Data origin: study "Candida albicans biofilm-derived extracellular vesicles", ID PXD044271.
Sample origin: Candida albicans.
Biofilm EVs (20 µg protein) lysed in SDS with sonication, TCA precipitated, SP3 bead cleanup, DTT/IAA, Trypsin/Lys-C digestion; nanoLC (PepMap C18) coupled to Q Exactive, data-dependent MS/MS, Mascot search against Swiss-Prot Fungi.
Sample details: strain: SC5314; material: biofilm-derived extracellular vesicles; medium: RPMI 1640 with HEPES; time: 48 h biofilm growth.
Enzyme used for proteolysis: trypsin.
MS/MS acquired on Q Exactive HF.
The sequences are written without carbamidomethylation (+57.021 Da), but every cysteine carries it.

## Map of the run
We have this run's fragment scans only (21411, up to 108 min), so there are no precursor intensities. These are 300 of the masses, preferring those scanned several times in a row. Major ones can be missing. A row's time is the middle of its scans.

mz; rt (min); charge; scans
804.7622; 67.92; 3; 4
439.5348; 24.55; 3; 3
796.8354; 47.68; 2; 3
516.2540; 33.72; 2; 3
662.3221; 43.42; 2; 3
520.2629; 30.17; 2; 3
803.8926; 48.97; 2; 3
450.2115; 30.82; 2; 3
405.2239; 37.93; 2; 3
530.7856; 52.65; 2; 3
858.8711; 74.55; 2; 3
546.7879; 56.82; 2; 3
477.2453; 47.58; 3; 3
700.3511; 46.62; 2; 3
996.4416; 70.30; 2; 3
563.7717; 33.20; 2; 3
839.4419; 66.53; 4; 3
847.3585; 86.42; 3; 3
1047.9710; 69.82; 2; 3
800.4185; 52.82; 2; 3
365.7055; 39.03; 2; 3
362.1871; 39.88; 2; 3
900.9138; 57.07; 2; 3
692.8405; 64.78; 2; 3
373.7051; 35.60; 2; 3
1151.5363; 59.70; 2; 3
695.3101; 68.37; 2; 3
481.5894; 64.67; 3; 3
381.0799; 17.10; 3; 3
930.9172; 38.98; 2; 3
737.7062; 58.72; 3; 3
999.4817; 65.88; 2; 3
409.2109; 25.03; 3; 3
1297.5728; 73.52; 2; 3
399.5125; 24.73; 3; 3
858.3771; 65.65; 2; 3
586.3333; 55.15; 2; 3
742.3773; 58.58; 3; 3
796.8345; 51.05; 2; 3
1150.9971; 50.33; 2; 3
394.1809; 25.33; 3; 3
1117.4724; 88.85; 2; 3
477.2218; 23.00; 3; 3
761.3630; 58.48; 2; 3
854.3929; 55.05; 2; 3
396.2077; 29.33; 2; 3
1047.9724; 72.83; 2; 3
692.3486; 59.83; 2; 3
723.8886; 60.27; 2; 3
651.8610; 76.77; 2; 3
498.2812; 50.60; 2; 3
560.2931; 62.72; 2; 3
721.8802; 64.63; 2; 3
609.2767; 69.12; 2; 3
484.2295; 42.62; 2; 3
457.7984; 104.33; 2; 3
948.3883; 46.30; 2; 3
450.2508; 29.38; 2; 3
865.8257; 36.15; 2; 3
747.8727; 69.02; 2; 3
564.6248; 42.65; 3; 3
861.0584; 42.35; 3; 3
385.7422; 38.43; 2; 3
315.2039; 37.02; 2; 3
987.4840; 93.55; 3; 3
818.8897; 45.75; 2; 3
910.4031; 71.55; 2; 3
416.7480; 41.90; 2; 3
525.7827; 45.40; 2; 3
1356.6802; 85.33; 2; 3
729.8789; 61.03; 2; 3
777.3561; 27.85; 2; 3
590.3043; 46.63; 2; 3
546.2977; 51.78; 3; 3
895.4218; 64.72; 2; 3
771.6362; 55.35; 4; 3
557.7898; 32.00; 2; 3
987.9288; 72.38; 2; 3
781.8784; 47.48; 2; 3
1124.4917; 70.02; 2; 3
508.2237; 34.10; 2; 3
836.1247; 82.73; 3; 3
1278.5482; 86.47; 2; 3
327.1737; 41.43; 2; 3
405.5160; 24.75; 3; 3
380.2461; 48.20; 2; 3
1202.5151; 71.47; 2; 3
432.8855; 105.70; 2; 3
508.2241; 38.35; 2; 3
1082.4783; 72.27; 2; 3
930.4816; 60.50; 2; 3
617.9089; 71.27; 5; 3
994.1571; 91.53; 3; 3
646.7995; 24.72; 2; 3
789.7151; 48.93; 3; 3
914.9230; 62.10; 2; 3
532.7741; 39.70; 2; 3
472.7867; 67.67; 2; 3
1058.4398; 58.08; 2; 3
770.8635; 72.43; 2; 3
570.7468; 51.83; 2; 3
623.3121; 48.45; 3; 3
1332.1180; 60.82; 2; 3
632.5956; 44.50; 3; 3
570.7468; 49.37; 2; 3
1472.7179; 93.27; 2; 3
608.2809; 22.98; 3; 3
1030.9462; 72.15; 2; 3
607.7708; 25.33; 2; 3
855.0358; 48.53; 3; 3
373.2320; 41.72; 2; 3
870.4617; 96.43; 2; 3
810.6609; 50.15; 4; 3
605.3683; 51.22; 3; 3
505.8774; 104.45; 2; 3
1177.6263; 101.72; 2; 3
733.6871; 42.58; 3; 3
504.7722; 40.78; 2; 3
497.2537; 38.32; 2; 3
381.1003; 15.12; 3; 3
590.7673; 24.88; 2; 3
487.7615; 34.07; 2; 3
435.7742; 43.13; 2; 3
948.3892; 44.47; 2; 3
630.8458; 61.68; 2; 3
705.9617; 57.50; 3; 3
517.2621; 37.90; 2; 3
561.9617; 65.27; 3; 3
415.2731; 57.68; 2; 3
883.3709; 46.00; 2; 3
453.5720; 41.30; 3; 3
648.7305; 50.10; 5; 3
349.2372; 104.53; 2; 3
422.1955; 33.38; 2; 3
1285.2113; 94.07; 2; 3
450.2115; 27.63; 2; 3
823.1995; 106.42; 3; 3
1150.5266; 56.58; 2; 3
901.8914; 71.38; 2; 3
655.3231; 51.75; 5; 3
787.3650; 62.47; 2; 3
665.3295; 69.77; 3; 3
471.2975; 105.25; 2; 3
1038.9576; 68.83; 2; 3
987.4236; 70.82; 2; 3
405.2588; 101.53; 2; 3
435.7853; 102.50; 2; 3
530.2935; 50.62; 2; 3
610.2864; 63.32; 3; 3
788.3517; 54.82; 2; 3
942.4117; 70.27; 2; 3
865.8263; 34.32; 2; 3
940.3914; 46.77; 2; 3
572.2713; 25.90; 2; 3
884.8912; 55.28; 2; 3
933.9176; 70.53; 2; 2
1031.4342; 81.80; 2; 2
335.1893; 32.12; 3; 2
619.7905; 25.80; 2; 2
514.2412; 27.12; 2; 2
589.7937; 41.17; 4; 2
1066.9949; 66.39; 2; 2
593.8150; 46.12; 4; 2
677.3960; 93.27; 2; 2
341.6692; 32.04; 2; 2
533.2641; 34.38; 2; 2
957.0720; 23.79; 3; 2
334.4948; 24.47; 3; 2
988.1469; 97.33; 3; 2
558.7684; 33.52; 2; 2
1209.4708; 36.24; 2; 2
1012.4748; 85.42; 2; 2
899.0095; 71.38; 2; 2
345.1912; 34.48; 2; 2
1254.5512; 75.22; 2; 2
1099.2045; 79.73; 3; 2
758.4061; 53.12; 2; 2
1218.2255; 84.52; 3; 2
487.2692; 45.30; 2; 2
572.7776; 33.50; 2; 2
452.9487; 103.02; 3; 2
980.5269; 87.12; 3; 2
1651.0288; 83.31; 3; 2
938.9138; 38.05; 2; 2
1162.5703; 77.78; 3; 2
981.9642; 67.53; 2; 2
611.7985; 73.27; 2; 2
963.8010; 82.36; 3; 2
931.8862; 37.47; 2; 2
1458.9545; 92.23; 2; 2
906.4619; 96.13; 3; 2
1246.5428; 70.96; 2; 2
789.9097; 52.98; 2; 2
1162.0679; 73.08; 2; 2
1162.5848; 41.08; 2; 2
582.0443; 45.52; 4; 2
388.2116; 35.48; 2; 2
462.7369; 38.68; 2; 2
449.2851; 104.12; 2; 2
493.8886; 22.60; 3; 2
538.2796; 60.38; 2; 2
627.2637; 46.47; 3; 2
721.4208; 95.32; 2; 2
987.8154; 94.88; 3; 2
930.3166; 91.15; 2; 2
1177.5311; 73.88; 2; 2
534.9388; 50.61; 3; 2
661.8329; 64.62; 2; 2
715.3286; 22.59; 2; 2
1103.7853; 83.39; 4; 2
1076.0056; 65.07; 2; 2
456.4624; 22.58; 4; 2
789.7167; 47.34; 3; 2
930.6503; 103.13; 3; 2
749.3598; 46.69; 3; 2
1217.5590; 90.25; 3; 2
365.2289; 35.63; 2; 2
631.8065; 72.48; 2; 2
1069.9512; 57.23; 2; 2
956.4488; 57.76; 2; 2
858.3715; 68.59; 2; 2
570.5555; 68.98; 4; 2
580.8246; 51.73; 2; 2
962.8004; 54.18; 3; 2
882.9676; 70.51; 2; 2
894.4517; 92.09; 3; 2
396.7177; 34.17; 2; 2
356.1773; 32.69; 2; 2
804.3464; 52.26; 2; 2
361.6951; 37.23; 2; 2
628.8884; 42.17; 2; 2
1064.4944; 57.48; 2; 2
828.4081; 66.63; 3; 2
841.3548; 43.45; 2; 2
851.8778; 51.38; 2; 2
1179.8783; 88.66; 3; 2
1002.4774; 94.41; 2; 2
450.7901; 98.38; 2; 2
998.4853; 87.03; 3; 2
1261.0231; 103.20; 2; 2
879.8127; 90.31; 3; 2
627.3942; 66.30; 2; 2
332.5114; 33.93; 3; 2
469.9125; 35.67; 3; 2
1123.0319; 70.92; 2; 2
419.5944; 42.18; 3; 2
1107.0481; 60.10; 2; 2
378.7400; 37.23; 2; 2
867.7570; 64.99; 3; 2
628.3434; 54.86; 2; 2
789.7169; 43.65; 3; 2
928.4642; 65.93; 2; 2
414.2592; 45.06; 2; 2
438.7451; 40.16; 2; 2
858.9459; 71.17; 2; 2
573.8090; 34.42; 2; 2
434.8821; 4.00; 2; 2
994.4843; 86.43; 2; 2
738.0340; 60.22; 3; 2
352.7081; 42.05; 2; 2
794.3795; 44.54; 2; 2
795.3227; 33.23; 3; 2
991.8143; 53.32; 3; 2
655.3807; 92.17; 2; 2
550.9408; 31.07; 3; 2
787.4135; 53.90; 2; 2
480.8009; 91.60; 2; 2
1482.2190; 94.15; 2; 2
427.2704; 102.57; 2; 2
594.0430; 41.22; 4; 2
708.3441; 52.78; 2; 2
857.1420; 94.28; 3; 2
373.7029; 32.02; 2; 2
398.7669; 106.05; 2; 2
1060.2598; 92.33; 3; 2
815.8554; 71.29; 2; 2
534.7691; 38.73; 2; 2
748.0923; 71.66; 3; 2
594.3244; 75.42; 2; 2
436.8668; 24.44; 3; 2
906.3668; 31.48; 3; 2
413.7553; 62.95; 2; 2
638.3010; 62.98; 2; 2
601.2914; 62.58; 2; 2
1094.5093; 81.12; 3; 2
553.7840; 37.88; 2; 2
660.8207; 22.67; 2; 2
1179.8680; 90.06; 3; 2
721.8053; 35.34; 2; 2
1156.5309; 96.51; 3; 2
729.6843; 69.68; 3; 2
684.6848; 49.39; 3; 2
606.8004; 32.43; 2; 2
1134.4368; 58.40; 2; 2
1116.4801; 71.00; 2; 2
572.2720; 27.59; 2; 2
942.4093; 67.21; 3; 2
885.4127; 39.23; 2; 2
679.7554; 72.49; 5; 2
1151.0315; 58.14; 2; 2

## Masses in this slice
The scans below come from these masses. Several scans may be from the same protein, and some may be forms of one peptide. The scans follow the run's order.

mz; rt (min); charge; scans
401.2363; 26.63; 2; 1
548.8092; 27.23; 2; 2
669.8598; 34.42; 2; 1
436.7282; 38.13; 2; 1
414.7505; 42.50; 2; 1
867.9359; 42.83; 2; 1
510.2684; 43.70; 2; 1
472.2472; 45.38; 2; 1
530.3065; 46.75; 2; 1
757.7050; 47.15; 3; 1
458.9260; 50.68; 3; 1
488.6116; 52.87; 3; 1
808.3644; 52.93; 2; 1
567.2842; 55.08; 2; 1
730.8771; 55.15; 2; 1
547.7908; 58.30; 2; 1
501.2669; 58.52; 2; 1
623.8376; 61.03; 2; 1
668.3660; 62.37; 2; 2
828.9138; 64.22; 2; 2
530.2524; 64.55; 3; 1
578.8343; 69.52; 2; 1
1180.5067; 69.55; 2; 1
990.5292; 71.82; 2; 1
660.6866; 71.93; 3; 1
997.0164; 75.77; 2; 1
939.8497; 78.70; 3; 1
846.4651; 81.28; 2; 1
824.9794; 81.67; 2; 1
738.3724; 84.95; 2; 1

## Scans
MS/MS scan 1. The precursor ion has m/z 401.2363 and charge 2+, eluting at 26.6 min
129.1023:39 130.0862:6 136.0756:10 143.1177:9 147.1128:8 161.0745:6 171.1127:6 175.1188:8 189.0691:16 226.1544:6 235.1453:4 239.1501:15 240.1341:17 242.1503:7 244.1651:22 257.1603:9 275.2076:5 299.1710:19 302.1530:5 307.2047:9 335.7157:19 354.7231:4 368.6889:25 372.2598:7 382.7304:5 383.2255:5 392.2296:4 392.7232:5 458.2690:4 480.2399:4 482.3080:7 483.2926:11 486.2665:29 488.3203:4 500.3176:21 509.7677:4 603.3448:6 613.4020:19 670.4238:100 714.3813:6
Marked peaks: 147.1128 (y(1) +K), 244.1651 (y(2) +P), 372.2598 (y(3) +K), 500.3176 (y(4) +Q), 613.4020 (y(5) +L), 307.2047 (y(5)^2), 670.4238 (y(6) +G), 335.7157 (y(6)^2), 189.0691 (b(2) +MG), 302.1530 (b(3) +L), 129.1023 (y(1)-H2O), 130.0862 (y(1)-NH3), 226.1544 (y(2)-H2O), 482.3080 (y(4)-H2O), 483.2926 (y(4)-NH3), 242.1503 (y(4)-NH3^2), 161.0745 (a(2)), 392.2296 (p-H2O^2), 392.7232 (p-NH3^2), 143.1177 (internal-GL-CO), 171.1127 (internal-GL), 257.1603 (internal-QK), 299.1710 (internal-GLQ)
Likeliest peptide: MGLQKPK, 0.99
From: Glycolipid 2-alpha-mannosyltransferase 2 (MNT2, P46592)
Probably mixed in: LRSEIDNVKK/3 at m/z 401.23, with 275.2076 (y(2)), 486.2665 (b(4)), 488.3203 (y(4)), 603.3448 (y(5)), 714.3813 (b(6))

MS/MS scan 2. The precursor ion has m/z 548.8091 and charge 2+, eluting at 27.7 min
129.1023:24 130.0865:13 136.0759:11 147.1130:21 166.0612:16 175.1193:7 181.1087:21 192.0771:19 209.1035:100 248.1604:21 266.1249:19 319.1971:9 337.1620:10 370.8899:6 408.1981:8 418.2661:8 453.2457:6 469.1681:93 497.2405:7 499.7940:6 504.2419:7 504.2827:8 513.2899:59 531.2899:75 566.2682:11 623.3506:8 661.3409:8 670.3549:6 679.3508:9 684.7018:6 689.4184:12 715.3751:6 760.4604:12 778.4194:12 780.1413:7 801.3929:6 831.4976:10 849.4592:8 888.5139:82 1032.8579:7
Marked peaks: 147.1130 (y(1) +K), 248.1604 (y(2) +T), 319.1971 (y(3) +A), 418.2661 (y(4) +V), 689.4184 (y(7) +GTI), 760.4604 (y(8) +A), 831.4976 (y(9) +A), 888.5139 (y(10) +G), 513.2899 (y(11)^2 +H), 209.1035 (b(2) +AH), 266.1249 (b(3) +G), 337.1620 (b(4) +A), 408.1981 (b(5) +A), 566.2682 (b(7) +GT), 679.3508 (b(8) +I), 778.4194 (b(9) +V), 849.4592 (b(10) +A), 129.1023 (y(1)-H2O), 130.0865 (y(1)-NH3), 504.2827 (y(11)-H2O^2), 661.3409 (b(8)-H2O), 181.1087 (a(2))
Likeliest peptide: AHGAAGTIVATK, 0.99
From: Mannose-1-phosphate guanyltransferase (MPG1, O93827)

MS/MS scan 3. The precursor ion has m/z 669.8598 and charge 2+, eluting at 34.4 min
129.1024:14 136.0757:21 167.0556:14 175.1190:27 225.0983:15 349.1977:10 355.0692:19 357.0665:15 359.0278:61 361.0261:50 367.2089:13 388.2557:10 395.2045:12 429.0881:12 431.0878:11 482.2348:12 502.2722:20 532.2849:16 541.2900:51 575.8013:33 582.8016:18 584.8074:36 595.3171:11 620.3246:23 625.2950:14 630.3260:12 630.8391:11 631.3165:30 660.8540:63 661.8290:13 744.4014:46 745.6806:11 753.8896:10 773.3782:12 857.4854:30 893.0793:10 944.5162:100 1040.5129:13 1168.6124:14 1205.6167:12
Marked peaks: 175.1190 (y(1) +R), 502.2722 (y(4) +NNV), 631.3165 (y(5) +E), 744.4014 (y(6) +L), 857.4854 (y(7) +L), 944.5162 (y(8) +S), 541.2900 (y(9)^2 +H), 1168.6124 (y(10) +S), 584.8074 (y(10)^2), 620.3246 (y(11)^2 +A), 395.2045 (b(4)), 482.2348 (b(5) +S), 595.3171 (b(6) +L), 582.8016 (b(11)^2), 532.2849 (y(9)-H2O^2), 575.8013 (y(10)-H2O^2), 367.2089 (a(4)), 660.8540 (p-H2O^2), 225.0983 (internal-SH)
Likeliest peptide: VASHSLLENNVR, 0.99
From: Cell division control protein 10 (CDC10, P39827)

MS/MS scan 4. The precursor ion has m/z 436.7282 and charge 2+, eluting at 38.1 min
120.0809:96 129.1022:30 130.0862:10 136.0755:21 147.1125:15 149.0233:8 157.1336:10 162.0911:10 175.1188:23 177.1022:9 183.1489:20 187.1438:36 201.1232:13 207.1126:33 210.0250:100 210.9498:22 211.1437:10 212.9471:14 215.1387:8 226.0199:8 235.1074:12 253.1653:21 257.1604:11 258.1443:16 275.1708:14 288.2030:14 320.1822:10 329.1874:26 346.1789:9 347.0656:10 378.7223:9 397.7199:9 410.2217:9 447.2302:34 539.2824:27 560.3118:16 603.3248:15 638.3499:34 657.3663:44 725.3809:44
Marked peaks: 147.1125 (y(1) +K), 275.1708 (y(2) +Q), 539.2824 (y(4) +TY), 638.3499 (y(5) +V), 725.3809 (y(6) +S), 235.1074 (b(2) +FS), 129.1022 (y(1)-H2O), 130.0862 (y(1)-NH3), 257.1604 (y(2)-H2O), 258.1443 (y(2)-NH3), 207.1126 (a(2)), 120.0809 (F immonium), 136.0755 (Y immonium)
Likeliest peptide: FSVTYQK, 0.95
From: Protein RER1 (CAALFM_C703800WA, A0A1D8PRG8)

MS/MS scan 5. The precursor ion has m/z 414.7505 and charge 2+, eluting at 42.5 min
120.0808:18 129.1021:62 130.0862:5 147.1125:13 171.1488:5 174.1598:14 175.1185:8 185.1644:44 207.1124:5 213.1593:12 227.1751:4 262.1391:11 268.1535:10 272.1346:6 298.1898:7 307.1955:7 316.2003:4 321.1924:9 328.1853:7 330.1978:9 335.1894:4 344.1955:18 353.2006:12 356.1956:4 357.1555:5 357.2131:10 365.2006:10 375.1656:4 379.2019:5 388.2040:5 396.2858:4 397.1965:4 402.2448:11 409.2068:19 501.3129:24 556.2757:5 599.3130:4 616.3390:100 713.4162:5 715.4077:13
Marked peaks: 175.1185 (y(1) +R), 402.2448 (y(3) +IN), 501.3129 (y(4) +V), 616.3390 (y(5) +D), 715.4077 (y(6) +V), 213.1593 (b(2) +LV), 328.1853 (b(3) +D), 272.1346 (y(2)-NH3), 599.3130 (y(5)-NH3), 185.1644 (a(2))
Likeliest peptide: LVDVINR, 0.98
From: Alpha-glucosidase (MAL2, Q02751)

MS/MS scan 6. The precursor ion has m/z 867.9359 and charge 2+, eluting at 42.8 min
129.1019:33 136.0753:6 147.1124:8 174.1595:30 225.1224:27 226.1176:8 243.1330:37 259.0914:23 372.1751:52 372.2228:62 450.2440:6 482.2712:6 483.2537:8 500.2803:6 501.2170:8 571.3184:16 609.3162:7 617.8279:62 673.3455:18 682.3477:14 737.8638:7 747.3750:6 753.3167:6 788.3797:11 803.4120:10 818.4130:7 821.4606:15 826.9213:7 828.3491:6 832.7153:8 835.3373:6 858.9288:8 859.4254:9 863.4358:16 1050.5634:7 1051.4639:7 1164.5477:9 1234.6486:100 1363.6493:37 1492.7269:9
Marked peaks: 147.1124 (y(1) +K), 372.2228 (y(3) +PQ), 500.2803 (y(4) +Q), 571.3184 (y(5) +A), 821.4606 (y(7) +HI), 1050.5634 (y(9) +TQ), 1234.6486 (y(11) +PS), 617.8279 (y(11)^2), 682.3477 (y(12)^2 +E), 1492.7269 (y(13) +E), 803.4120 (y(14)^2 +I), 243.1330 (b(2) +(+42.01)-SI), 372.1751 (b(3) +E), 501.2170 (b(4) +E), 1051.4639 (b(9)), 1164.5477 (b(10) +I), 1363.6493 (b(12) +AQ), 129.1019 (y(1)-H2O), 482.2712 (y(4)-H2O), 483.2537 (y(4)-NH3), 609.3162 (y(11)-NH3^2), 673.3455 (y(12)-H2O^2), 737.8638 (y(13)-H2O^2), 225.1224 (b(2)-H2O), 858.9288 (p-H2O^2), 859.4254 (p-NH3^2), 226.1176 (internal-QP), 259.0914 (internal-EE), 450.2440 (internal-QHIA)
Likeliest peptide: (+42.01)-SIEEPSTQHIAQPQK, 0.99
From: Cell division control protein 10 (CDC10, P39827)

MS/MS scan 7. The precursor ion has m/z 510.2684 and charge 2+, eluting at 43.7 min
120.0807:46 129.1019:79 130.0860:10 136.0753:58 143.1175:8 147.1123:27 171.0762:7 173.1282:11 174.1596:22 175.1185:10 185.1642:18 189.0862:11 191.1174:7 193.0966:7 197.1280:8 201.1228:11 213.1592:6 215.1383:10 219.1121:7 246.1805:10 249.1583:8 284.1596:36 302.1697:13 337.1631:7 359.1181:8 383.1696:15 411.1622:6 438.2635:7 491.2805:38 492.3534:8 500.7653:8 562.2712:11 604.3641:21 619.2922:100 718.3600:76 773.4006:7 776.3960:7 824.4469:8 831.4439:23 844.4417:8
Marked peaks: 175.1185 (y(1) +R), 562.2712 (y(4) +WNS), 619.2922 (y(5) +G), 718.3600 (y(6) +V), 831.4439 (y(7) +I), 189.0862 (b(2) +ST), 302.1697 (b(3) +I), 171.0762 (b(2)-H2O), 284.1596 (b(3)-H2O)
Likeliest peptide: STIVGWNSR, 0.99
From: Mannose-1-phosphate guanyltransferase (MPG1, O93827)

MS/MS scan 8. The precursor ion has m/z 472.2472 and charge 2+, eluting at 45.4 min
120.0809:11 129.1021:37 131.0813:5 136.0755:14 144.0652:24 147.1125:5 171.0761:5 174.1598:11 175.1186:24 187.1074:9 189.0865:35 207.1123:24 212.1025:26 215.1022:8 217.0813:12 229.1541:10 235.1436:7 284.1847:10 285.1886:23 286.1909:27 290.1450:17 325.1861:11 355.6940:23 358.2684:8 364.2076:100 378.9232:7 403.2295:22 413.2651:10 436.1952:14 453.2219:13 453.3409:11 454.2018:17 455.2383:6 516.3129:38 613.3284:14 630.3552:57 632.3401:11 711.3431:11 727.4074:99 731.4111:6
Marked peaks: 175.1186 (y(1) +R), 290.1450 (y(2) +D), 403.2295 (y(3) +I), 516.3129 (y(4) +L), 630.3552 (y(5) +N), 727.4074 (y(6) +P), 364.2076 (y(6)^2), 217.0813 (b(2) +DT), 613.3284 (y(5)-NH3), 355.6940 (y(6)-NH3^2), 189.0865 (a(2)), 212.1025 (internal-PN), 325.1861 (internal-PNL)
Likeliest peptide: DTPNLIDR, 0.99
From: Mannose-1-phosphate guanyltransferase (MPG1, O93827)

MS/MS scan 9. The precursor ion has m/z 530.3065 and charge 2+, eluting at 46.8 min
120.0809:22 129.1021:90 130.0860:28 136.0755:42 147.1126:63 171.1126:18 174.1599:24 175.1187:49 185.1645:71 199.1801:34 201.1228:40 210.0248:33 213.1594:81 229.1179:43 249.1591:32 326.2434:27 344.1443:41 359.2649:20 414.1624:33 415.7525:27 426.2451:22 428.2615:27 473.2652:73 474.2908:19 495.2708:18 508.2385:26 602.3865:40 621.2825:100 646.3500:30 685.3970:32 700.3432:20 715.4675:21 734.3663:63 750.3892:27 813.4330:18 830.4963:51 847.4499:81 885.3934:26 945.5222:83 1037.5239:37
Marked peaks: 147.1126 (y(1) +K), 621.2825 (y(7)), 734.3663 (y(8) +L), 847.4499 (y(9) +L), 213.1594 (b(2) +VL), 326.2434 (b(3) +L), 129.1021 (y(1)-H2O), 130.0860 (y(1)-NH3), 185.1645 (a(2))
Likeliest peptide: VLLLGSGESGK, 0.90
From: Guanine nucleotide-binding protein subunit alpha (GPA2, A0A1D8PJG1)

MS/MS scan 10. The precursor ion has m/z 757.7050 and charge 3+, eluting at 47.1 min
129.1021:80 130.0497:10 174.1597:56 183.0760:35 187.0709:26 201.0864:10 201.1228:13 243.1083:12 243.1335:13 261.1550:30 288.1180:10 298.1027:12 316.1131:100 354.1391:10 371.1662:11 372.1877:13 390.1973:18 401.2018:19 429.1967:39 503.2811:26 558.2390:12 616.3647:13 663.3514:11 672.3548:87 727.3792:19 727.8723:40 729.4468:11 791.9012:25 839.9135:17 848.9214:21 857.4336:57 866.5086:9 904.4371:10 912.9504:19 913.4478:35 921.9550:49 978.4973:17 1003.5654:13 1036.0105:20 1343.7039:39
Marked peaks: 261.1550 (y(2) +NK), 390.1973 (y(3) +E), 503.2811 (y(4) +I), 616.3647 (y(5) +I), 729.4468 (y(6) +L), 866.5086 (y(7) +H), 1003.5654 (y(8) +H), 1343.7039 (y(11) +PQD), 672.3548 (y(11)^2), 857.4336 (y(14)^2 +NQQ), 921.9550 (y(15)^2 +E), 978.4973 (y(16)^2 +L), 1036.0105 (y(17)^2 +D), 130.0497 (b(1) +(+42.01)-S), 201.0864 (b(2) +A), 316.1131 (b(3) +D), 429.1967 (b(4) +L), 558.2390 (b(5) +E), 129.1021 (y(1)-H2O), 372.1877 (y(3)-H2O), 663.3514 (y(11)-H2O^2), 727.3792 (y(12)-H2O^2), 727.8723 (y(12)-NH3^2), 791.9012 (y(13)-NH3^2), 848.9214 (y(14)-NH3^2), 912.9504 (y(15)-H2O^2), 913.4478 (y(15)-NH3^2), 183.0760 (b(2)-H2O), 298.1027 (b(3)-H2O), 288.1180 (a(3)), 401.2018 (a(4)), 187.0709 (internal-AD), 243.1083 (internal-NQ), 243.1335 (internal-LE), 371.1662 (internal-NQQ)
Likeliest peptide: (+42.01)-SADLENQQPQDHHLIIENK, 0.99
From: Ammonium permease (FRP3, A0A1D8PHP8)

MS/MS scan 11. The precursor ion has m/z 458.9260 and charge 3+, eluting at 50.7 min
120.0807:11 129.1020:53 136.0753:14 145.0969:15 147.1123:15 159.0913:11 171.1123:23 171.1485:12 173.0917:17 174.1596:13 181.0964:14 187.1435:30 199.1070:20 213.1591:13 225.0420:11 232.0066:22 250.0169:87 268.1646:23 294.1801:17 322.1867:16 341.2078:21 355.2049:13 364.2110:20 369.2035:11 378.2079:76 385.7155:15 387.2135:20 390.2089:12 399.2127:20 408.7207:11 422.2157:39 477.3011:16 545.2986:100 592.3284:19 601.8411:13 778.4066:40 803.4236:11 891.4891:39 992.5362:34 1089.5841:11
Marked peaks: 147.1123 (y(1) +K), 477.3011 (y(4) +TTK), 592.3284 (y(5) +D), 778.4066 (y(6) +W), 891.4891 (y(7) +L), 992.5362 (y(8) +T), 1089.5841 (y(9) +P), 545.2986 (y(9)^2), 601.8411 (y(10)^2 +I), 173.0917 (b(2) +AT), 129.1020 (y(1)-H2O), 268.1646 (b(3)-H2O), 145.0969 (a(2)), 159.0913 (W immonium)
Likeliest peptide: ATIPTLWDTTKK, 0.99
From: Glycolipid 2-alpha-mannosyltransferase 2 (MNT2, P46592)

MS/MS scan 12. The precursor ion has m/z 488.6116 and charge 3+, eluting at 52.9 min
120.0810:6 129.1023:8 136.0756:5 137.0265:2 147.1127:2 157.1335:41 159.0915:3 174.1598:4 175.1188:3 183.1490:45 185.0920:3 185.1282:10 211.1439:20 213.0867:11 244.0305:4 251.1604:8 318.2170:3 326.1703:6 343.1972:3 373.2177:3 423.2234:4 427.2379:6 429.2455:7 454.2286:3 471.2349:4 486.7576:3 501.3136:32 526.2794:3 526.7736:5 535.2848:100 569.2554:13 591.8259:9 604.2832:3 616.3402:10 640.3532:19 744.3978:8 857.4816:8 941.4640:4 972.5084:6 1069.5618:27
Marked peaks: 147.1127 (y(1) +K), 501.3136 (y(4) +PTR), 251.1604 (y(4)^2), 616.3402 (y(5) +D), 744.3978 (y(6) +Q), 857.4816 (y(7) +L), 429.2455 (y(7)^2), 972.5084 (y(8) +D), 486.7576 (y(8)^2), 1069.5618 (y(9) +P), 535.2848 (y(9)^2), 591.8259 (y(10)^2 +L), 640.3532 (y(11)^2 +P), 427.2379 (y(11)^3), 185.1282 (b(2) +AI), 129.1023 (y(1)-H2O), 526.2794 (y(9)-H2O^2), 526.7736 (y(9)-NH3^2), 157.1335 (a(2)), 183.1490 (internal-IP-CO), 185.0920 (internal-PD-CO), 211.1439 (internal-IP), 213.0867 (internal-PD), 326.1703 (internal-LPD), 423.2234 (internal-PLPD), 454.2286 (internal-PDLQ), 569.2554 (internal-PDLQD)
Likeliest peptide: AIPLPDLQDPTRK, 0.99
From: Ammonium permease (FRP3, A0A1D8PHP8)

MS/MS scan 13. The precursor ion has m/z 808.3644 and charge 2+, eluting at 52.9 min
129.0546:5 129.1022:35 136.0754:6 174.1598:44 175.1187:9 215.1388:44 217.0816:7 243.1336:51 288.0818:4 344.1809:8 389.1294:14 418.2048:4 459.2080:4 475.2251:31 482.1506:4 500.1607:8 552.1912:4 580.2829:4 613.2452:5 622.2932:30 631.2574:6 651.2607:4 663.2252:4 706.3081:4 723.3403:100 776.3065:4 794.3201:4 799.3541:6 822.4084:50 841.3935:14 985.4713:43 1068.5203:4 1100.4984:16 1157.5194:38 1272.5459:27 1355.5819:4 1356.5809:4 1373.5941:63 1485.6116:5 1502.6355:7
Marked peaks: 175.1187 (y(1) +R), 418.2048 (y(3) +NE), 475.2251 (y(4) +G), 622.2932 (y(5) +F), 723.3403 (y(6) +T), 822.4084 (y(7) +V), 985.4713 (y(8) +Y), 1100.4984 (y(9) +D), 1157.5194 (y(10) +G), 1272.5459 (y(11) +D), 1373.5941 (y(12) +T), 1502.6355 (y(13) +E), 243.1336 (b(2) +IE), 344.1809 (b(3) +T), 459.2080 (b(4) +D), 631.2574 (b(6) +GD), 794.3201 (b(7) +Y), 706.3081 (y(6)-NH3), 1355.5819 (y(12)-H2O), 1485.6116 (y(13)-NH3), 613.2452 (b(6)-H2O), 776.3065 (b(7)-H2O), 215.1388 (a(2)), 799.3541 (p-H2O^2), 217.0816 (internal-TD), 288.0818 (internal-DGD), 389.1294 (internal-TDGD), 136.0754 (Y immonium), 1356.5809 (y(12)-H2O M+1)
Likeliest peptide: IETDGDYVTFGNER, 0.99
From: Ammonium permease (FRP3, A0A1D8PHP8)

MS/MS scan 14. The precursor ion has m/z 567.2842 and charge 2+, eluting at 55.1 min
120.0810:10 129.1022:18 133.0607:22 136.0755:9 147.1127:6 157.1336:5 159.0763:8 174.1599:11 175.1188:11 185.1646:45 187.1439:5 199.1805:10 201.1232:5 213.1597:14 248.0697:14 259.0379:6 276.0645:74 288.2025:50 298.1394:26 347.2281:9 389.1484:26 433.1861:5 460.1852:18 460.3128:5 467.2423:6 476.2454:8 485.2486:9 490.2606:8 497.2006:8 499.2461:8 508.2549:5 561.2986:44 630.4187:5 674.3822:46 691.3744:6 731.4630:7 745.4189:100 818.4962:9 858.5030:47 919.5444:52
Marked peaks: 175.1188 (y(1) +R), 288.2025 (y(2) +L), 490.2606 (y(4) +SD), 561.2986 (y(5) +A), 674.3822 (y(6) +I), 745.4189 (y(7) +A), 858.5030 (y(8) +I), 276.0645 (b(2) +DC), 389.1484 (b(3) +I), 460.1852 (b(4) +A), 248.0697 (a(2)), 159.0763 (internal-AS)
Likeliest peptide: DCIAIASDLR, 0.99
From: Proteasome subunit beta (PUP3, A0A1D8PRB6)

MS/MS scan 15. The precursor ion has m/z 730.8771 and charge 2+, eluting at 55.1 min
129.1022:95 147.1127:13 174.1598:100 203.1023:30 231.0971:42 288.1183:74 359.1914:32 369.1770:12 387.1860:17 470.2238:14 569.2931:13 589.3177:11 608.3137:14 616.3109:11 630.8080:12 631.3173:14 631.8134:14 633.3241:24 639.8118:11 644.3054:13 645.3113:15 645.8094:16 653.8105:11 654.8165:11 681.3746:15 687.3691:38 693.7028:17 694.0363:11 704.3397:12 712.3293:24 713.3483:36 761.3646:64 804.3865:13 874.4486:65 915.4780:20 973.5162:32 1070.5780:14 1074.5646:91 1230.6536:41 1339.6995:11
Marked peaks: 147.1127 (y(1) +K), 589.3177 (y(5)), 704.3397 (y(6) +D), 761.3646 (y(7) +G), 874.4486 (y(8) +L), 973.5162 (y(9) +V), 1074.5646 (y(10) +T), 1230.6536 (y(12) +GV), 231.0971 (b(2) +TE), 288.1183 (b(3) +G), 387.1860 (b(4) +V), 129.1022 (y(1)-H2O), 369.1770 (b(4)-H2O), 470.2238 (b(5)-H2O), 569.2931 (b(6)-H2O), 203.1023 (a(2)), 359.1914 (a(4))
Likeliest peptide: TEGVTVLGDDVEVK, 0.99
From: Mannose-1-phosphate guanyltransferase (MPG1, O93827)

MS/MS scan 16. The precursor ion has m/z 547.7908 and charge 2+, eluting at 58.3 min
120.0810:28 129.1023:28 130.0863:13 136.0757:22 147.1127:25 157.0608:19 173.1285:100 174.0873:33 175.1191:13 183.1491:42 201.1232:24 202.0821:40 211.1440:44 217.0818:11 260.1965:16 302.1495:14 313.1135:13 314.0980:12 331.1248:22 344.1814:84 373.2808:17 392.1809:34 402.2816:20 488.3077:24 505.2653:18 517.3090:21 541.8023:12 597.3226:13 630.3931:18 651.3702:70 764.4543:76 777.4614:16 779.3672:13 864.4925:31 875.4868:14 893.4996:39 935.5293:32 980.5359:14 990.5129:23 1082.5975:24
Marked peaks: 147.1127 (y(1) +K), 260.1965 (y(2) +I), 373.2808 (y(3) +L), 488.3077 (y(4) +D), 651.3702 (y(5) +Y), 764.4543 (y(6) +L), 893.4996 (y(7) +E), 980.5359 (y(8) +S), 202.0821 (b(2) +NS), 331.1248 (b(3) +E), 129.1023 (y(1)-H2O), 130.0863 (y(1)-NH3), 875.4868 (y(7)-H2O), 313.1135 (b(3)-H2O), 314.0980 (b(3)-NH3), 174.0873 (a(2)), 392.1809 (internal-LYD), 505.2653 (internal-LYDL), 136.0757 (Y immonium)
Likeliest peptide: NSELYDLIK, 0.99
From: Glycolipid 2-alpha-mannosyltransferase 2 (MNT2, P46592)
Probably mixed in: SLNNQFASFIDKVR/3 at m/z 546.96, with 175.1191 (y(1)), 201.1232 (b(2)), 402.2816 (y(3)), 517.3090 (y(4)), 630.3931 (y(5)), 777.4614 (y(6)), 864.4925 (y(7)), 935.5293 (y(8)), 1082.5975 (y(9))

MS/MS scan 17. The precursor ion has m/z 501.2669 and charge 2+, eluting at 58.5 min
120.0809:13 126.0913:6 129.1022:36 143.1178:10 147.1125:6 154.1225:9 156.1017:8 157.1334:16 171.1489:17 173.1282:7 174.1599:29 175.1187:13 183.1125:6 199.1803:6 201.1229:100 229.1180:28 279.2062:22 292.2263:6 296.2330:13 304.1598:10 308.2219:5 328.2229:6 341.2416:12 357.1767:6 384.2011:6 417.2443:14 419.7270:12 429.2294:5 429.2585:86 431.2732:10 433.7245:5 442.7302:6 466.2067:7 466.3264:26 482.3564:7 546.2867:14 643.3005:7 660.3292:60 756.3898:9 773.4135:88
Marked peaks: 175.1187 (y(1) +R), 304.1598 (y(2) +E), 417.2443 (y(3) +I), 546.2867 (y(4) +E), 660.3292 (y(5) +N), 773.4135 (y(6) +L), 229.1180 (b(2) +DI), 643.3005 (y(5)-NH3), 756.3898 (y(6)-NH3), 201.1229 (a(2)), 357.1767 (internal-LNE)
Likeliest peptide: DILNEIER, 0.99
From: T-complex protein 1 subunit gamma (CCT3, Q5AK16)

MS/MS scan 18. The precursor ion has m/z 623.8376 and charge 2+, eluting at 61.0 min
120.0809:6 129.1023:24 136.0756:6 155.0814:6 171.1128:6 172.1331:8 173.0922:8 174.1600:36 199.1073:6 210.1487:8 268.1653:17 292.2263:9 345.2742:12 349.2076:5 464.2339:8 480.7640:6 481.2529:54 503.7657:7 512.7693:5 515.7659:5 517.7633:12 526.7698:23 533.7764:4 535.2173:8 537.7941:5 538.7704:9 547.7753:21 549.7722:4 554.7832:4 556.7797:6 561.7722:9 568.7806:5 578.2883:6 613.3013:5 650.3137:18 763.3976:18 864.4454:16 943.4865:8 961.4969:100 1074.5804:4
Relative to scan 11, this peptide measures about 128.10 Da lighter. Shared peaks include that scan's b(2). Shifted by that mass: scan 11's y(4) to 349.2076 (y(3) here), y(5) to 464.2339 (y(4) here), y(6) to 650.3137 (y(5) here), y(7) to 763.3976 (y(6) here), y(8) to 864.4454 (y(7) here).
Marked peaks: 349.2076 (y(3) +TTK), 464.2339 (y(4) +D), 650.3137 (y(5) +W), 763.3976 (y(6) +L), 864.4454 (y(7) +T), 961.4969 (y(8) +P), 481.2529 (y(8)^2), 1074.5804 (y(9) +I), 537.7941 (y(9)^2), 173.0922 (b(2) +AT), 129.1023 (y(1)-H2O), 943.4865 (y(8)-H2O), 155.0814 (b(2)-H2O), 268.1653 (b(3)-H2O), 171.1128 (internal-PT-CO), 199.1073 (internal-PT), 613.3013 (internal-PTLWD)
Likeliest peptide: ATIPTLWDTTK, 0.99
From: Glycolipid 2-alpha-mannosyltransferase 2 (MNT2, P46592)

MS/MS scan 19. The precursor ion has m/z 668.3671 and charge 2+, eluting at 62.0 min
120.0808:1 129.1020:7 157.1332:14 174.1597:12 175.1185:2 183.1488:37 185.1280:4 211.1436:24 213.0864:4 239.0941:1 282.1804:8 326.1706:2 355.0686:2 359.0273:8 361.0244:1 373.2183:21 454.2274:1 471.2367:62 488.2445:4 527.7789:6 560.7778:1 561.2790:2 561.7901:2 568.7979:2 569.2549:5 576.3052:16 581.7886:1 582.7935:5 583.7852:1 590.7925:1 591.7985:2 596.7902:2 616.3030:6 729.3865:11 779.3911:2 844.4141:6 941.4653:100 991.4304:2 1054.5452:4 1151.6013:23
Relative to scan 12, this peptide measures about 128.09 Da lighter. Shared peaks include that scan's b(2). Shifted by that mass: scan 12's y(4) to 373.2183 (y(3) here), y(5) to 488.2445 (y(4) here), y(6) to 616.3030 (y(5) here), y(7) to 729.3865 (y(6) here), y(8) to 844.4141 (y(7) here).
Marked peaks: 175.1185 (y(1) +R), 373.2183 (y(3) +PT), 488.2445 (y(4) +D), 616.3030 (y(5) +Q), 729.3865 (y(6) +L), 844.4141 (y(7) +D), 941.4653 (y(8) +P), 471.2367 (y(8)^2), 1054.5452 (y(9) +L), 527.7789 (y(9)^2), 1151.6013 (y(10) +P), 576.3052 (y(10)^2), 185.1280 (b(2) +AI), 282.1804 (b(3) +P), 157.1332 (a(2)), 183.1488 (internal-IP-CO), 211.1436 (internal-IP), 213.0864 (internal-PD), 326.1706 (internal-LPD), 454.2274 (internal-PDLQ), 569.2549 (internal-PDLQD)
Likeliest peptide: AIPLPDLQDPTR, 0.99
From: Ammonium permease (FRP3, A0A1D8PHP8)

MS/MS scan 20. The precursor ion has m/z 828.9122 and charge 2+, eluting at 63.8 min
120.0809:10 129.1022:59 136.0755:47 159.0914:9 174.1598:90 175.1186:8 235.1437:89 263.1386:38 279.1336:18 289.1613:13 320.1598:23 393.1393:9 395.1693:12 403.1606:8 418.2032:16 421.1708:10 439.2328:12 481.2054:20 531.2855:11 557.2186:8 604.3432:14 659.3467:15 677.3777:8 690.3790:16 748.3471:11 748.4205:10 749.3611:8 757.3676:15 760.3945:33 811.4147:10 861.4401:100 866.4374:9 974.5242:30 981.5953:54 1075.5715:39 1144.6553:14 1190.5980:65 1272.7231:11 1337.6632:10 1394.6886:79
Marked peaks: 175.1186 (y(1) +R), 289.1613 (y(2) +N), 418.2032 (y(3) +E), 531.2855 (y(4) +I), 659.3467 (y(5) +Q), 760.3945 (y(6) +T), 861.4401 (y(7) +T), 974.5242 (y(8) +I), 1075.5715 (y(9) +T), 1190.5980 (y(10) +D), 1337.6632 (y(11) +F), 1394.6886 (y(12) +G), 263.1386 (b(2) +YV), 320.1598 (b(3) +G), 235.1437 (a(2)), 421.1708 (internal-GFDT), 120.0809 (F immonium), 136.0755 (Y immonium)
Likeliest peptide: YVGFDTITTQIENR, 0.99
From: Cell division control protein 10 (CDC10, P39827)

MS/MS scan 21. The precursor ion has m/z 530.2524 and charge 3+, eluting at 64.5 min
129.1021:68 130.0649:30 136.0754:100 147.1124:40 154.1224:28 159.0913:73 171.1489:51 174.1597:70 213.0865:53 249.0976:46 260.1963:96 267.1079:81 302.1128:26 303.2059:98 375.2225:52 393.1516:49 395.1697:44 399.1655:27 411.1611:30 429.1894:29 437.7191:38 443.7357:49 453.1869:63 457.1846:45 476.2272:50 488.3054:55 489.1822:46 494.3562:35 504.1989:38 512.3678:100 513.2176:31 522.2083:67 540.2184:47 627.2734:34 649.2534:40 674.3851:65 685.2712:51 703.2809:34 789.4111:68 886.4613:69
Marked peaks: 147.1124 (y(1) +K), 260.1963 (y(2) +L), 375.2225 (y(3) +D), 488.3054 (y(4) +I), 674.3851 (y(5) +W), 789.4111 (y(6) +D), 886.4613 (y(7) +P), 443.7357 (y(7)^2), 267.1079 (b(2) +EH), 453.1869 (b(3) +W), 540.2184 (b(4) +S), 703.2809 (b(5) +Y), 129.1021 (y(1)-H2O), 249.0976 (b(2)-H2O), 522.2083 (b(4)-H2O), 685.2712 (b(5)-H2O), 213.0865 (internal-PD), 302.1128 (internal-DW), 399.1655 (internal-PDW), 627.2734 (internal-PDWID), 136.0754 (Y immonium), 159.0913 (W immonium)
Likeliest peptide: EHWSYPDWIDLK, 0.99
From: Glycolipid 2-alpha-mannosyltransferase 2 (MNT2, P46592)

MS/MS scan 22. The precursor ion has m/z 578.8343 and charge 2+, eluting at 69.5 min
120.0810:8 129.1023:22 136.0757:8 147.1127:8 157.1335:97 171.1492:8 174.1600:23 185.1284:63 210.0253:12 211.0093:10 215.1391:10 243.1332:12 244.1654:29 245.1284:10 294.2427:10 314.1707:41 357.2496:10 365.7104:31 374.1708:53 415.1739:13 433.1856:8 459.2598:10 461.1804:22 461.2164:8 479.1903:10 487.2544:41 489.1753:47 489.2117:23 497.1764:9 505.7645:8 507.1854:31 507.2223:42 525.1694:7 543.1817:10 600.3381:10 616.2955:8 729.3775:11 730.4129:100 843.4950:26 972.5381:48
Marked peaks: 147.1127 (y(1) +K), 244.1654 (y(2) +P), 357.2496 (y(3) +I), 730.4129 (y(6) +PFE), 365.7104 (y(6)^2), 843.4950 (y(7) +L), 972.5381 (y(8) +E), 185.1284 (b(2) +AI), 314.1707 (b(3) +E), 129.1023 (y(1)-H2O), 157.1335 (a(2)), 215.1391 (internal-IE-CO), 243.1332 (internal-IE), 245.1284 (internal-PF), 374.1708 (internal-PFE), 487.2544 (internal-ELPF), 120.0810 (F immonium)
Likeliest peptide: AIELPFEIPK, 0.99
From: Protein RER1 (CAALFM_C703800WA, A0A1D8PRG8)

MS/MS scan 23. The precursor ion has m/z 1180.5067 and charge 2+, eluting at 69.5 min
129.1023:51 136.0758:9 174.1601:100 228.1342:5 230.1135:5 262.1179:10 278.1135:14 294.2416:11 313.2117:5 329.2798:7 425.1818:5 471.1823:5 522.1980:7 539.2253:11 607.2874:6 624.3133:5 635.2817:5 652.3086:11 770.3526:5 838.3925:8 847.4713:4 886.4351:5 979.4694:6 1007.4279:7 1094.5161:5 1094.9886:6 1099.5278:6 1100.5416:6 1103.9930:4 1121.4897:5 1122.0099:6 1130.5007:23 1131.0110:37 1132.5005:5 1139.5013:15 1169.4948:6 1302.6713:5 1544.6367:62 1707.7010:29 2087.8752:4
Marked peaks: 838.3925 (y(6)), 1169.4948 (y(9) +SED), 1544.6367 (y(12) +PYD), 1707.7010 (y(13) +Y), 278.1135 (b(2) +YN), 425.1818 (b(3) +F), 539.2253 (b(4) +N), 652.3086 (b(5) +I), 522.1980 (b(4)-NH3), 635.2817 (b(5)-NH3), 624.3133 (a(5)), 136.0758 (Y immonium)
Likeliest peptide: YNFNIYPYDSEDLYEEER as its M+1 isotope, 0.90
From: Cell division control protein 10 (CDC10, P39827)

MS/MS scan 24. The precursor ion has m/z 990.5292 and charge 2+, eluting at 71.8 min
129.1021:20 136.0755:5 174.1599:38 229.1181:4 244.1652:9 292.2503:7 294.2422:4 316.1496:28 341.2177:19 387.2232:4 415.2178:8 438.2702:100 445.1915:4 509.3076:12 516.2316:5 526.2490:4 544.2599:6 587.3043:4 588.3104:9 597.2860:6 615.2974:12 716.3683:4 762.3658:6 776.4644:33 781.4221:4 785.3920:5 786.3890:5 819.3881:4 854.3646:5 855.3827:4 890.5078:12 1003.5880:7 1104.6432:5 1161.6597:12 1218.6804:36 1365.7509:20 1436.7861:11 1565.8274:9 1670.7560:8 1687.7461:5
Marked peaks: 244.1652 (y(2) +PK), 341.2177 (y(3) +P), 438.2702 (y(4) +P), 509.3076 (y(5) +A), 776.4644 (y(8) +PGL), 890.5078 (y(9) +N), 1003.5880 (y(10) +L), 1104.6432 (y(11) +T), 1161.6597 (y(12) +G), 1218.6804 (y(13) +G), 1365.7509 (y(14) +F), 1436.7861 (y(15) +A), 1565.8274 (y(16) +E), 316.1496 (b(3) +SDL), 415.2178 (b(4) +V), 544.2599 (b(5) +E), 615.2974 (b(6) +A), 762.3658 (b(7) +F), 819.3881 (b(8) +G), 129.1021 (y(1)-H2O), 526.2490 (b(5)-H2O), 597.2860 (b(6)-H2O), 387.2232 (a(4)), 587.3043 (a(6)), 229.1181 (internal-DL)
Likeliest peptide: SDLVEAFGGTLNPGLAPPPK, 0.99
From: Ammonium permease (FRP3, A0A1D8PHP8)

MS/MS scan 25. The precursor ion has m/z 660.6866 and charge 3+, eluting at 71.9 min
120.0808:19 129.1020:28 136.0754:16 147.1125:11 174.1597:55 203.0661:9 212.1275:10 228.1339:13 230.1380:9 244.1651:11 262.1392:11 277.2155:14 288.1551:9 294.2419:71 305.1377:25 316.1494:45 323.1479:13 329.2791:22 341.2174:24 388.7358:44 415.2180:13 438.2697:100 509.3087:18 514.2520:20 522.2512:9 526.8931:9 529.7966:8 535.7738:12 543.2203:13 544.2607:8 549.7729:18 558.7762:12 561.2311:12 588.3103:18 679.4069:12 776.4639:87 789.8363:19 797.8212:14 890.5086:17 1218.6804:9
Same neutral mass as scan 24, at another charge and at about the same time. Recurring here: that scan's b(5), y(2), y(3), y(4), y(5), y(8), y(9) and y(13).
Marked peaks: 147.1125 (y(1) +K), 244.1651 (y(2) +P), 341.2174 (y(3) +P), 438.2697 (y(4) +P), 509.3087 (y(5) +A), 679.4069 (y(7) +GL), 776.4639 (y(8) +P), 388.7358 (y(8)^2), 890.5086 (y(9) +N), 1218.6804 (y(13)), 203.0661 (b(2) +SD), 316.1494 (b(3) +L), 415.2180 (b(4) +V), 544.2607 (b(5) +E), 129.1020 (y(1)-H2O), 288.1551 (a(3)), 228.1339 (internal-LN), 120.0808 (F immonium)
Likeliest peptide: SDLVEAFGGTLNPGLAPPPK, 0.99
From: Ammonium permease (FRP3, A0A1D8PHP8)

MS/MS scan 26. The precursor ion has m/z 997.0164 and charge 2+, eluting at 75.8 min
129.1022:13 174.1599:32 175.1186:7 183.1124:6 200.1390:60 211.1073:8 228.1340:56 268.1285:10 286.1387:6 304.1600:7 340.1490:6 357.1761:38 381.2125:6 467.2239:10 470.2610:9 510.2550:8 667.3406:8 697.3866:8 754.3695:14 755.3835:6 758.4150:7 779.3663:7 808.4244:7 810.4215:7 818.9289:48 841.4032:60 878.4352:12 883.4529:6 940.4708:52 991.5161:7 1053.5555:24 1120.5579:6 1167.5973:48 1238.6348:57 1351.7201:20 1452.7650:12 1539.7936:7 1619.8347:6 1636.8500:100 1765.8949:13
Marked peaks: 175.1186 (y(1) +R), 304.1600 (y(2) +E), 467.2239 (y(3) +Y), 667.3406 (y(5) +SL), 754.3695 (y(6) +S), 841.4032 (y(7) +S), 1167.5973 (y(10) +NLV), 1238.6348 (y(11) +A), 1351.7201 (y(12) +L), 1452.7650 (y(13) +T), 1539.7936 (y(14) +S), 1636.8500 (y(15) +P), 818.9289 (y(15)^2), 1765.8949 (y(16) +E), 883.4529 (y(16)^2), 228.1340 (b(2) +NI), 357.1761 (b(3) +E), 940.4708 (b(9)), 1053.5555 (b(10) +L), 1619.8347 (y(15)-NH3), 810.4215 (y(15)-NH3^2), 211.1073 (b(2)-NH3), 340.1490 (b(3)-NH3), 808.4244 (b(8)-H2O), 200.1390 (a(2)), 268.1285 (internal-PST-H2O), 286.1387 (internal-PST), 470.2610 (internal-PSTLA)
Likeliest peptide: NIEPSTLANLVSSSLYER, 0.99
From: Proteasome subunit beta (PUP3, A0A1D8PRB6)

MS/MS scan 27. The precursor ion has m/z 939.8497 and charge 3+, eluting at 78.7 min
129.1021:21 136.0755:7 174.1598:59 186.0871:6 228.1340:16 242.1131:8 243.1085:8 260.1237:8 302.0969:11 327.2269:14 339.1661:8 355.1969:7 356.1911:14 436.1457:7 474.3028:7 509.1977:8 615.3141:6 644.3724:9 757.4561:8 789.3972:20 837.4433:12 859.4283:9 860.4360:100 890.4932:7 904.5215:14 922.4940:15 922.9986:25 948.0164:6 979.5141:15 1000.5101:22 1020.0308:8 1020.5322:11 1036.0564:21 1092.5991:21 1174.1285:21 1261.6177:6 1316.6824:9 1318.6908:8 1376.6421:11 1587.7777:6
Marked peaks: 922.4940 (y(16)^2), 979.5141 (y(17)^2 +N), 1036.0564 (y(18)^2 +L), 1092.5991 (y(19)^2 +I), 1174.1285 (y(20)^2 +Y), 228.1340 (b(2) +IN), 356.1911 (b(4) +AG), 129.1021 (y(1)-H2O), 890.4932 (y(16)-CH4SO^2), 339.1661 (b(4)-NH3), 615.3141 (b(6)-NH3), 243.1085 (internal-NAG), 136.0755 (Y immonium), 922.9986 (y(16)^2 M+1)
Likeliest peptide: INAGLYILNPSVIDLIEM(+15.99)RPTSIEK as its M+2 isotope, 0.90
From: Mannose-1-phosphate guanyltransferase (MPG1, O93827)

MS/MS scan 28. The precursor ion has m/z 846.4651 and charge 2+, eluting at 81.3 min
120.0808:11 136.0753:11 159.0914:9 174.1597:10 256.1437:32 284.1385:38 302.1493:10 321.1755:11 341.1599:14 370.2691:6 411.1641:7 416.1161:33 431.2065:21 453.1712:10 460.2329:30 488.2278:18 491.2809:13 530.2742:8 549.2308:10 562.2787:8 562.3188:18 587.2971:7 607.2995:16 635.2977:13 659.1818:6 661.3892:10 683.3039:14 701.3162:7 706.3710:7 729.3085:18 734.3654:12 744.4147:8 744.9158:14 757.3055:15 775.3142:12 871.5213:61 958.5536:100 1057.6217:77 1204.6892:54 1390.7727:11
Marked peaks: 321.1755 (y(3) +SSK), 491.2809 (y(5) +GL), 562.3188 (y(6) +A), 661.3892 (y(7) +V), 871.5213 (y(9) +PI), 958.5536 (y(10) +S), 1057.6217 (y(11) +V), 1204.6892 (y(12) +F), 1390.7727 (y(13) +W), 744.4147 (y(14)^2 +P), 302.1493 (b(3) +FGP), 488.2278 (b(4) +W), 635.2977 (b(5) +F), 734.3654 (b(6) +V), 284.1385 (b(3)-H2O), 460.2329 (a(4)), 607.2995 (a(5)), 706.3710 (a(6)), 341.1599 (internal-GPW), 431.2065 (internal-PWF), 530.2742 (internal-PWFV), 120.0808 (F immonium), 159.0914 (W immonium), 744.9158 (y(14)^2 M+1)
Likeliest peptide: FGPWFVSPIVAGLSSK, 0.99
From: Proteasome subunit beta (PUP3, A0A1D8PRB6)

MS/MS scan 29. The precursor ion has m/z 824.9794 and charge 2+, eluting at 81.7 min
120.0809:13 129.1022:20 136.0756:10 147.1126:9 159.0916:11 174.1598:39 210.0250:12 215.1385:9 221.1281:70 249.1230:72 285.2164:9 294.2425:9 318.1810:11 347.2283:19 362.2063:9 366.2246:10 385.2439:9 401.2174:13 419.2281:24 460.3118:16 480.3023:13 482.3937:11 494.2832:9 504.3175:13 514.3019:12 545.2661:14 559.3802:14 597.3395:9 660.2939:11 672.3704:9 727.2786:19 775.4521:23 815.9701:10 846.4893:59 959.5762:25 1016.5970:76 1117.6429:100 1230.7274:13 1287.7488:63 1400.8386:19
Marked peaks: 147.1126 (y(1) +K), 347.2283 (y(3) +SL), 460.3118 (y(4) +I), 559.3802 (y(5) +V), 775.4521 (y(7) +TD), 846.4893 (y(8) +A), 959.5762 (y(9) +L), 1016.5970 (y(10) +G), 1117.6429 (y(11) +T), 1230.7274 (y(12) +L), 1287.7488 (y(13) +G), 1400.8386 (y(14) +L), 249.1230 (b(2) +TF), 362.2063 (b(3) +L), 419.2281 (b(4) +G), 129.1022 (y(1)-H2O), 401.2174 (b(4)-H2O), 514.3019 (b(5)-H2O), 672.3704 (b(7)-H2O), 221.1281 (a(2)), 815.9701 (p-H2O^2), 215.1385 (internal-LT), 318.1810 (internal-FLG), 385.2439 (internal-LGLT), 120.0809 (F immonium)
Likeliest peptide: TFLGLTGLATDVISLK, 0.99
From: Proteasome subunit beta (PUP3, A0A1D8PRB6)

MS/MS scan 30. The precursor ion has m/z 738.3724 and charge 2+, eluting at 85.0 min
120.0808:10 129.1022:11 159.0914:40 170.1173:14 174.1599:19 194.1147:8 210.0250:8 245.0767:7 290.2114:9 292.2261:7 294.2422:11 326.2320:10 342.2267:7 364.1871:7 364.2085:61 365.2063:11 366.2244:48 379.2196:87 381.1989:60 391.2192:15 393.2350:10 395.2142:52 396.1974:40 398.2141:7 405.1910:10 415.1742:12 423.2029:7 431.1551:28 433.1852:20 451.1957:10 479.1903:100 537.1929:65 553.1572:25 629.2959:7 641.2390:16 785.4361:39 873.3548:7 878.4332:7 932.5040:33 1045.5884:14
Marked peaks: 785.4361 (y(7)), 932.5040 (y(8) +F), 1045.5884 (y(9) +I), 245.0767 (b(2) +DE), 431.1551 (b(3) +W), 129.1022 (y(1)-H2O), 120.0808 (F immonium), 159.0914 (W immonium)
Likeliest peptide: DEWIFPIADELK, 0.70; or none of these, 0.30
From: Vid27p (VID27, A0A1D8PP94), if the peptide is right

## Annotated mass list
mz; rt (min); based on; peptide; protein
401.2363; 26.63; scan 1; MGLQKPK; MNT2
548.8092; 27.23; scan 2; AHGAAGTIVATK; MPG1
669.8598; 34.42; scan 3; VASHSLLENNVR; CDC10
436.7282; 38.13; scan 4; FSVTYQK; Protein RER1 (A0A1D8PRG8)
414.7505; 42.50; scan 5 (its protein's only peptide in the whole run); LVDVINR; MAL2 (rests on one peptide)
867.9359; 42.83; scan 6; (+42.01)-SIEEPSTQHIAQPQK; CDC10
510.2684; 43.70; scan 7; STIVGWNSR; MPG1
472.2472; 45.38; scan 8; DTPNLIDR; MPG1
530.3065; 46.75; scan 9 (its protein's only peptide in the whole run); VLLLGSGESGK; GPA2 (rests on one peptide)
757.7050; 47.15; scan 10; (+42.01)-SADLENQQPQDHHLIIENK; FRP3
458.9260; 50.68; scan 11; ATIPTLWDTTKK; MNT2
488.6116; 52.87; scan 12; AIPLPDLQDPTRK; FRP3
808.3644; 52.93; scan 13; IETDGDYVTFGNER; FRP3
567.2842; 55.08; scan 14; DCIAIASDLR; PUP3
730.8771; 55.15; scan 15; TEGVTVLGDDVEVK; MPG1
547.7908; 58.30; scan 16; NSELYDLIK; MNT2
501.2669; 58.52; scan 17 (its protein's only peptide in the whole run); DILNEIER; CCT3 (rests on one peptide)
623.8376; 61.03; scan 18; ATIPTLWDTTK; MNT2
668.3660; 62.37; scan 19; AIPLPDLQDPTR; FRP3
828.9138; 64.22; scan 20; YVGFDTITTQIENR; CDC10
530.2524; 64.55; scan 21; EHWSYPDWIDLK; MNT2
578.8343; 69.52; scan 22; AIELPFEIPK; Protein RER1 (A0A1D8PRG8)
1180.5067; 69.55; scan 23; YNFNIYPYDSEDLYEEER as its M+1 isotope; CDC10
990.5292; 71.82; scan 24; SDLVEAFGGTLNPGLAPPPK; FRP3
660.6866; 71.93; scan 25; SDLVEAFGGTLNPGLAPPPK; FRP3
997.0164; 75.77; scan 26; NIEPSTLANLVSSSLYER; PUP3
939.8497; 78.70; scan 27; INAGLYILNPSVIDLIEM(+15.99)RPTSIEK as its M+2 isotope; MPG1
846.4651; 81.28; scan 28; FGPWFVSPIVAGLSSK; PUP3
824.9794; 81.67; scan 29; TFLGLTGLATDVISLK; PUP3
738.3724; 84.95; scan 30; DEWIFPIADELK (uncertain); VID27, if the peptide is right

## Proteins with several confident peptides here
- Scans 1, 11, 16, 18 and 21: 5 peptides of Glycolipid 2-alpha-mannosyltransferase 2 (MNT2, P46592). These scans cover residues 150-158, 207-218, 302-313 and 449-455 of its 461 residues.
- Scans 2, 7, 8, 15 and 27: 5 peptides of Mannose-1-phosphate guanyltransferase (MPG1, O93827). These scans cover residues 126-137, 152-159, 172-196, 307-315 and 322-335 of its 362 residues.
- Scans 3, 6, 20 and 23: 4 peptides of Cell division control protein 10 (CDC10, P39827). These scans cover residues 2-30, 83-94 and 207-224 of its 357 residues.
- Scans 4 and 22: 2 peptides of Protein RER1 (CAALFM_C703800WA, A0A1D8PRG8). These scans cover residues 2-11 and 22-28 of its 204 residues.
- Scans 10, 12, 13, 19, 24 and 25: 5 peptides of Ammonium permease (FRP3, A0A1D8PHP8). These scans cover residues 2-20, 47-60, 64-83 and 271-283 of its 285 residues.
- Scans 14, 26, 28 and 29: 4 peptides of Proteasome subunit beta (PUP3, A0A1D8PRB6). These scans cover residues 19-28, 50-65, 82-99 and 101-116 of its 206 residues.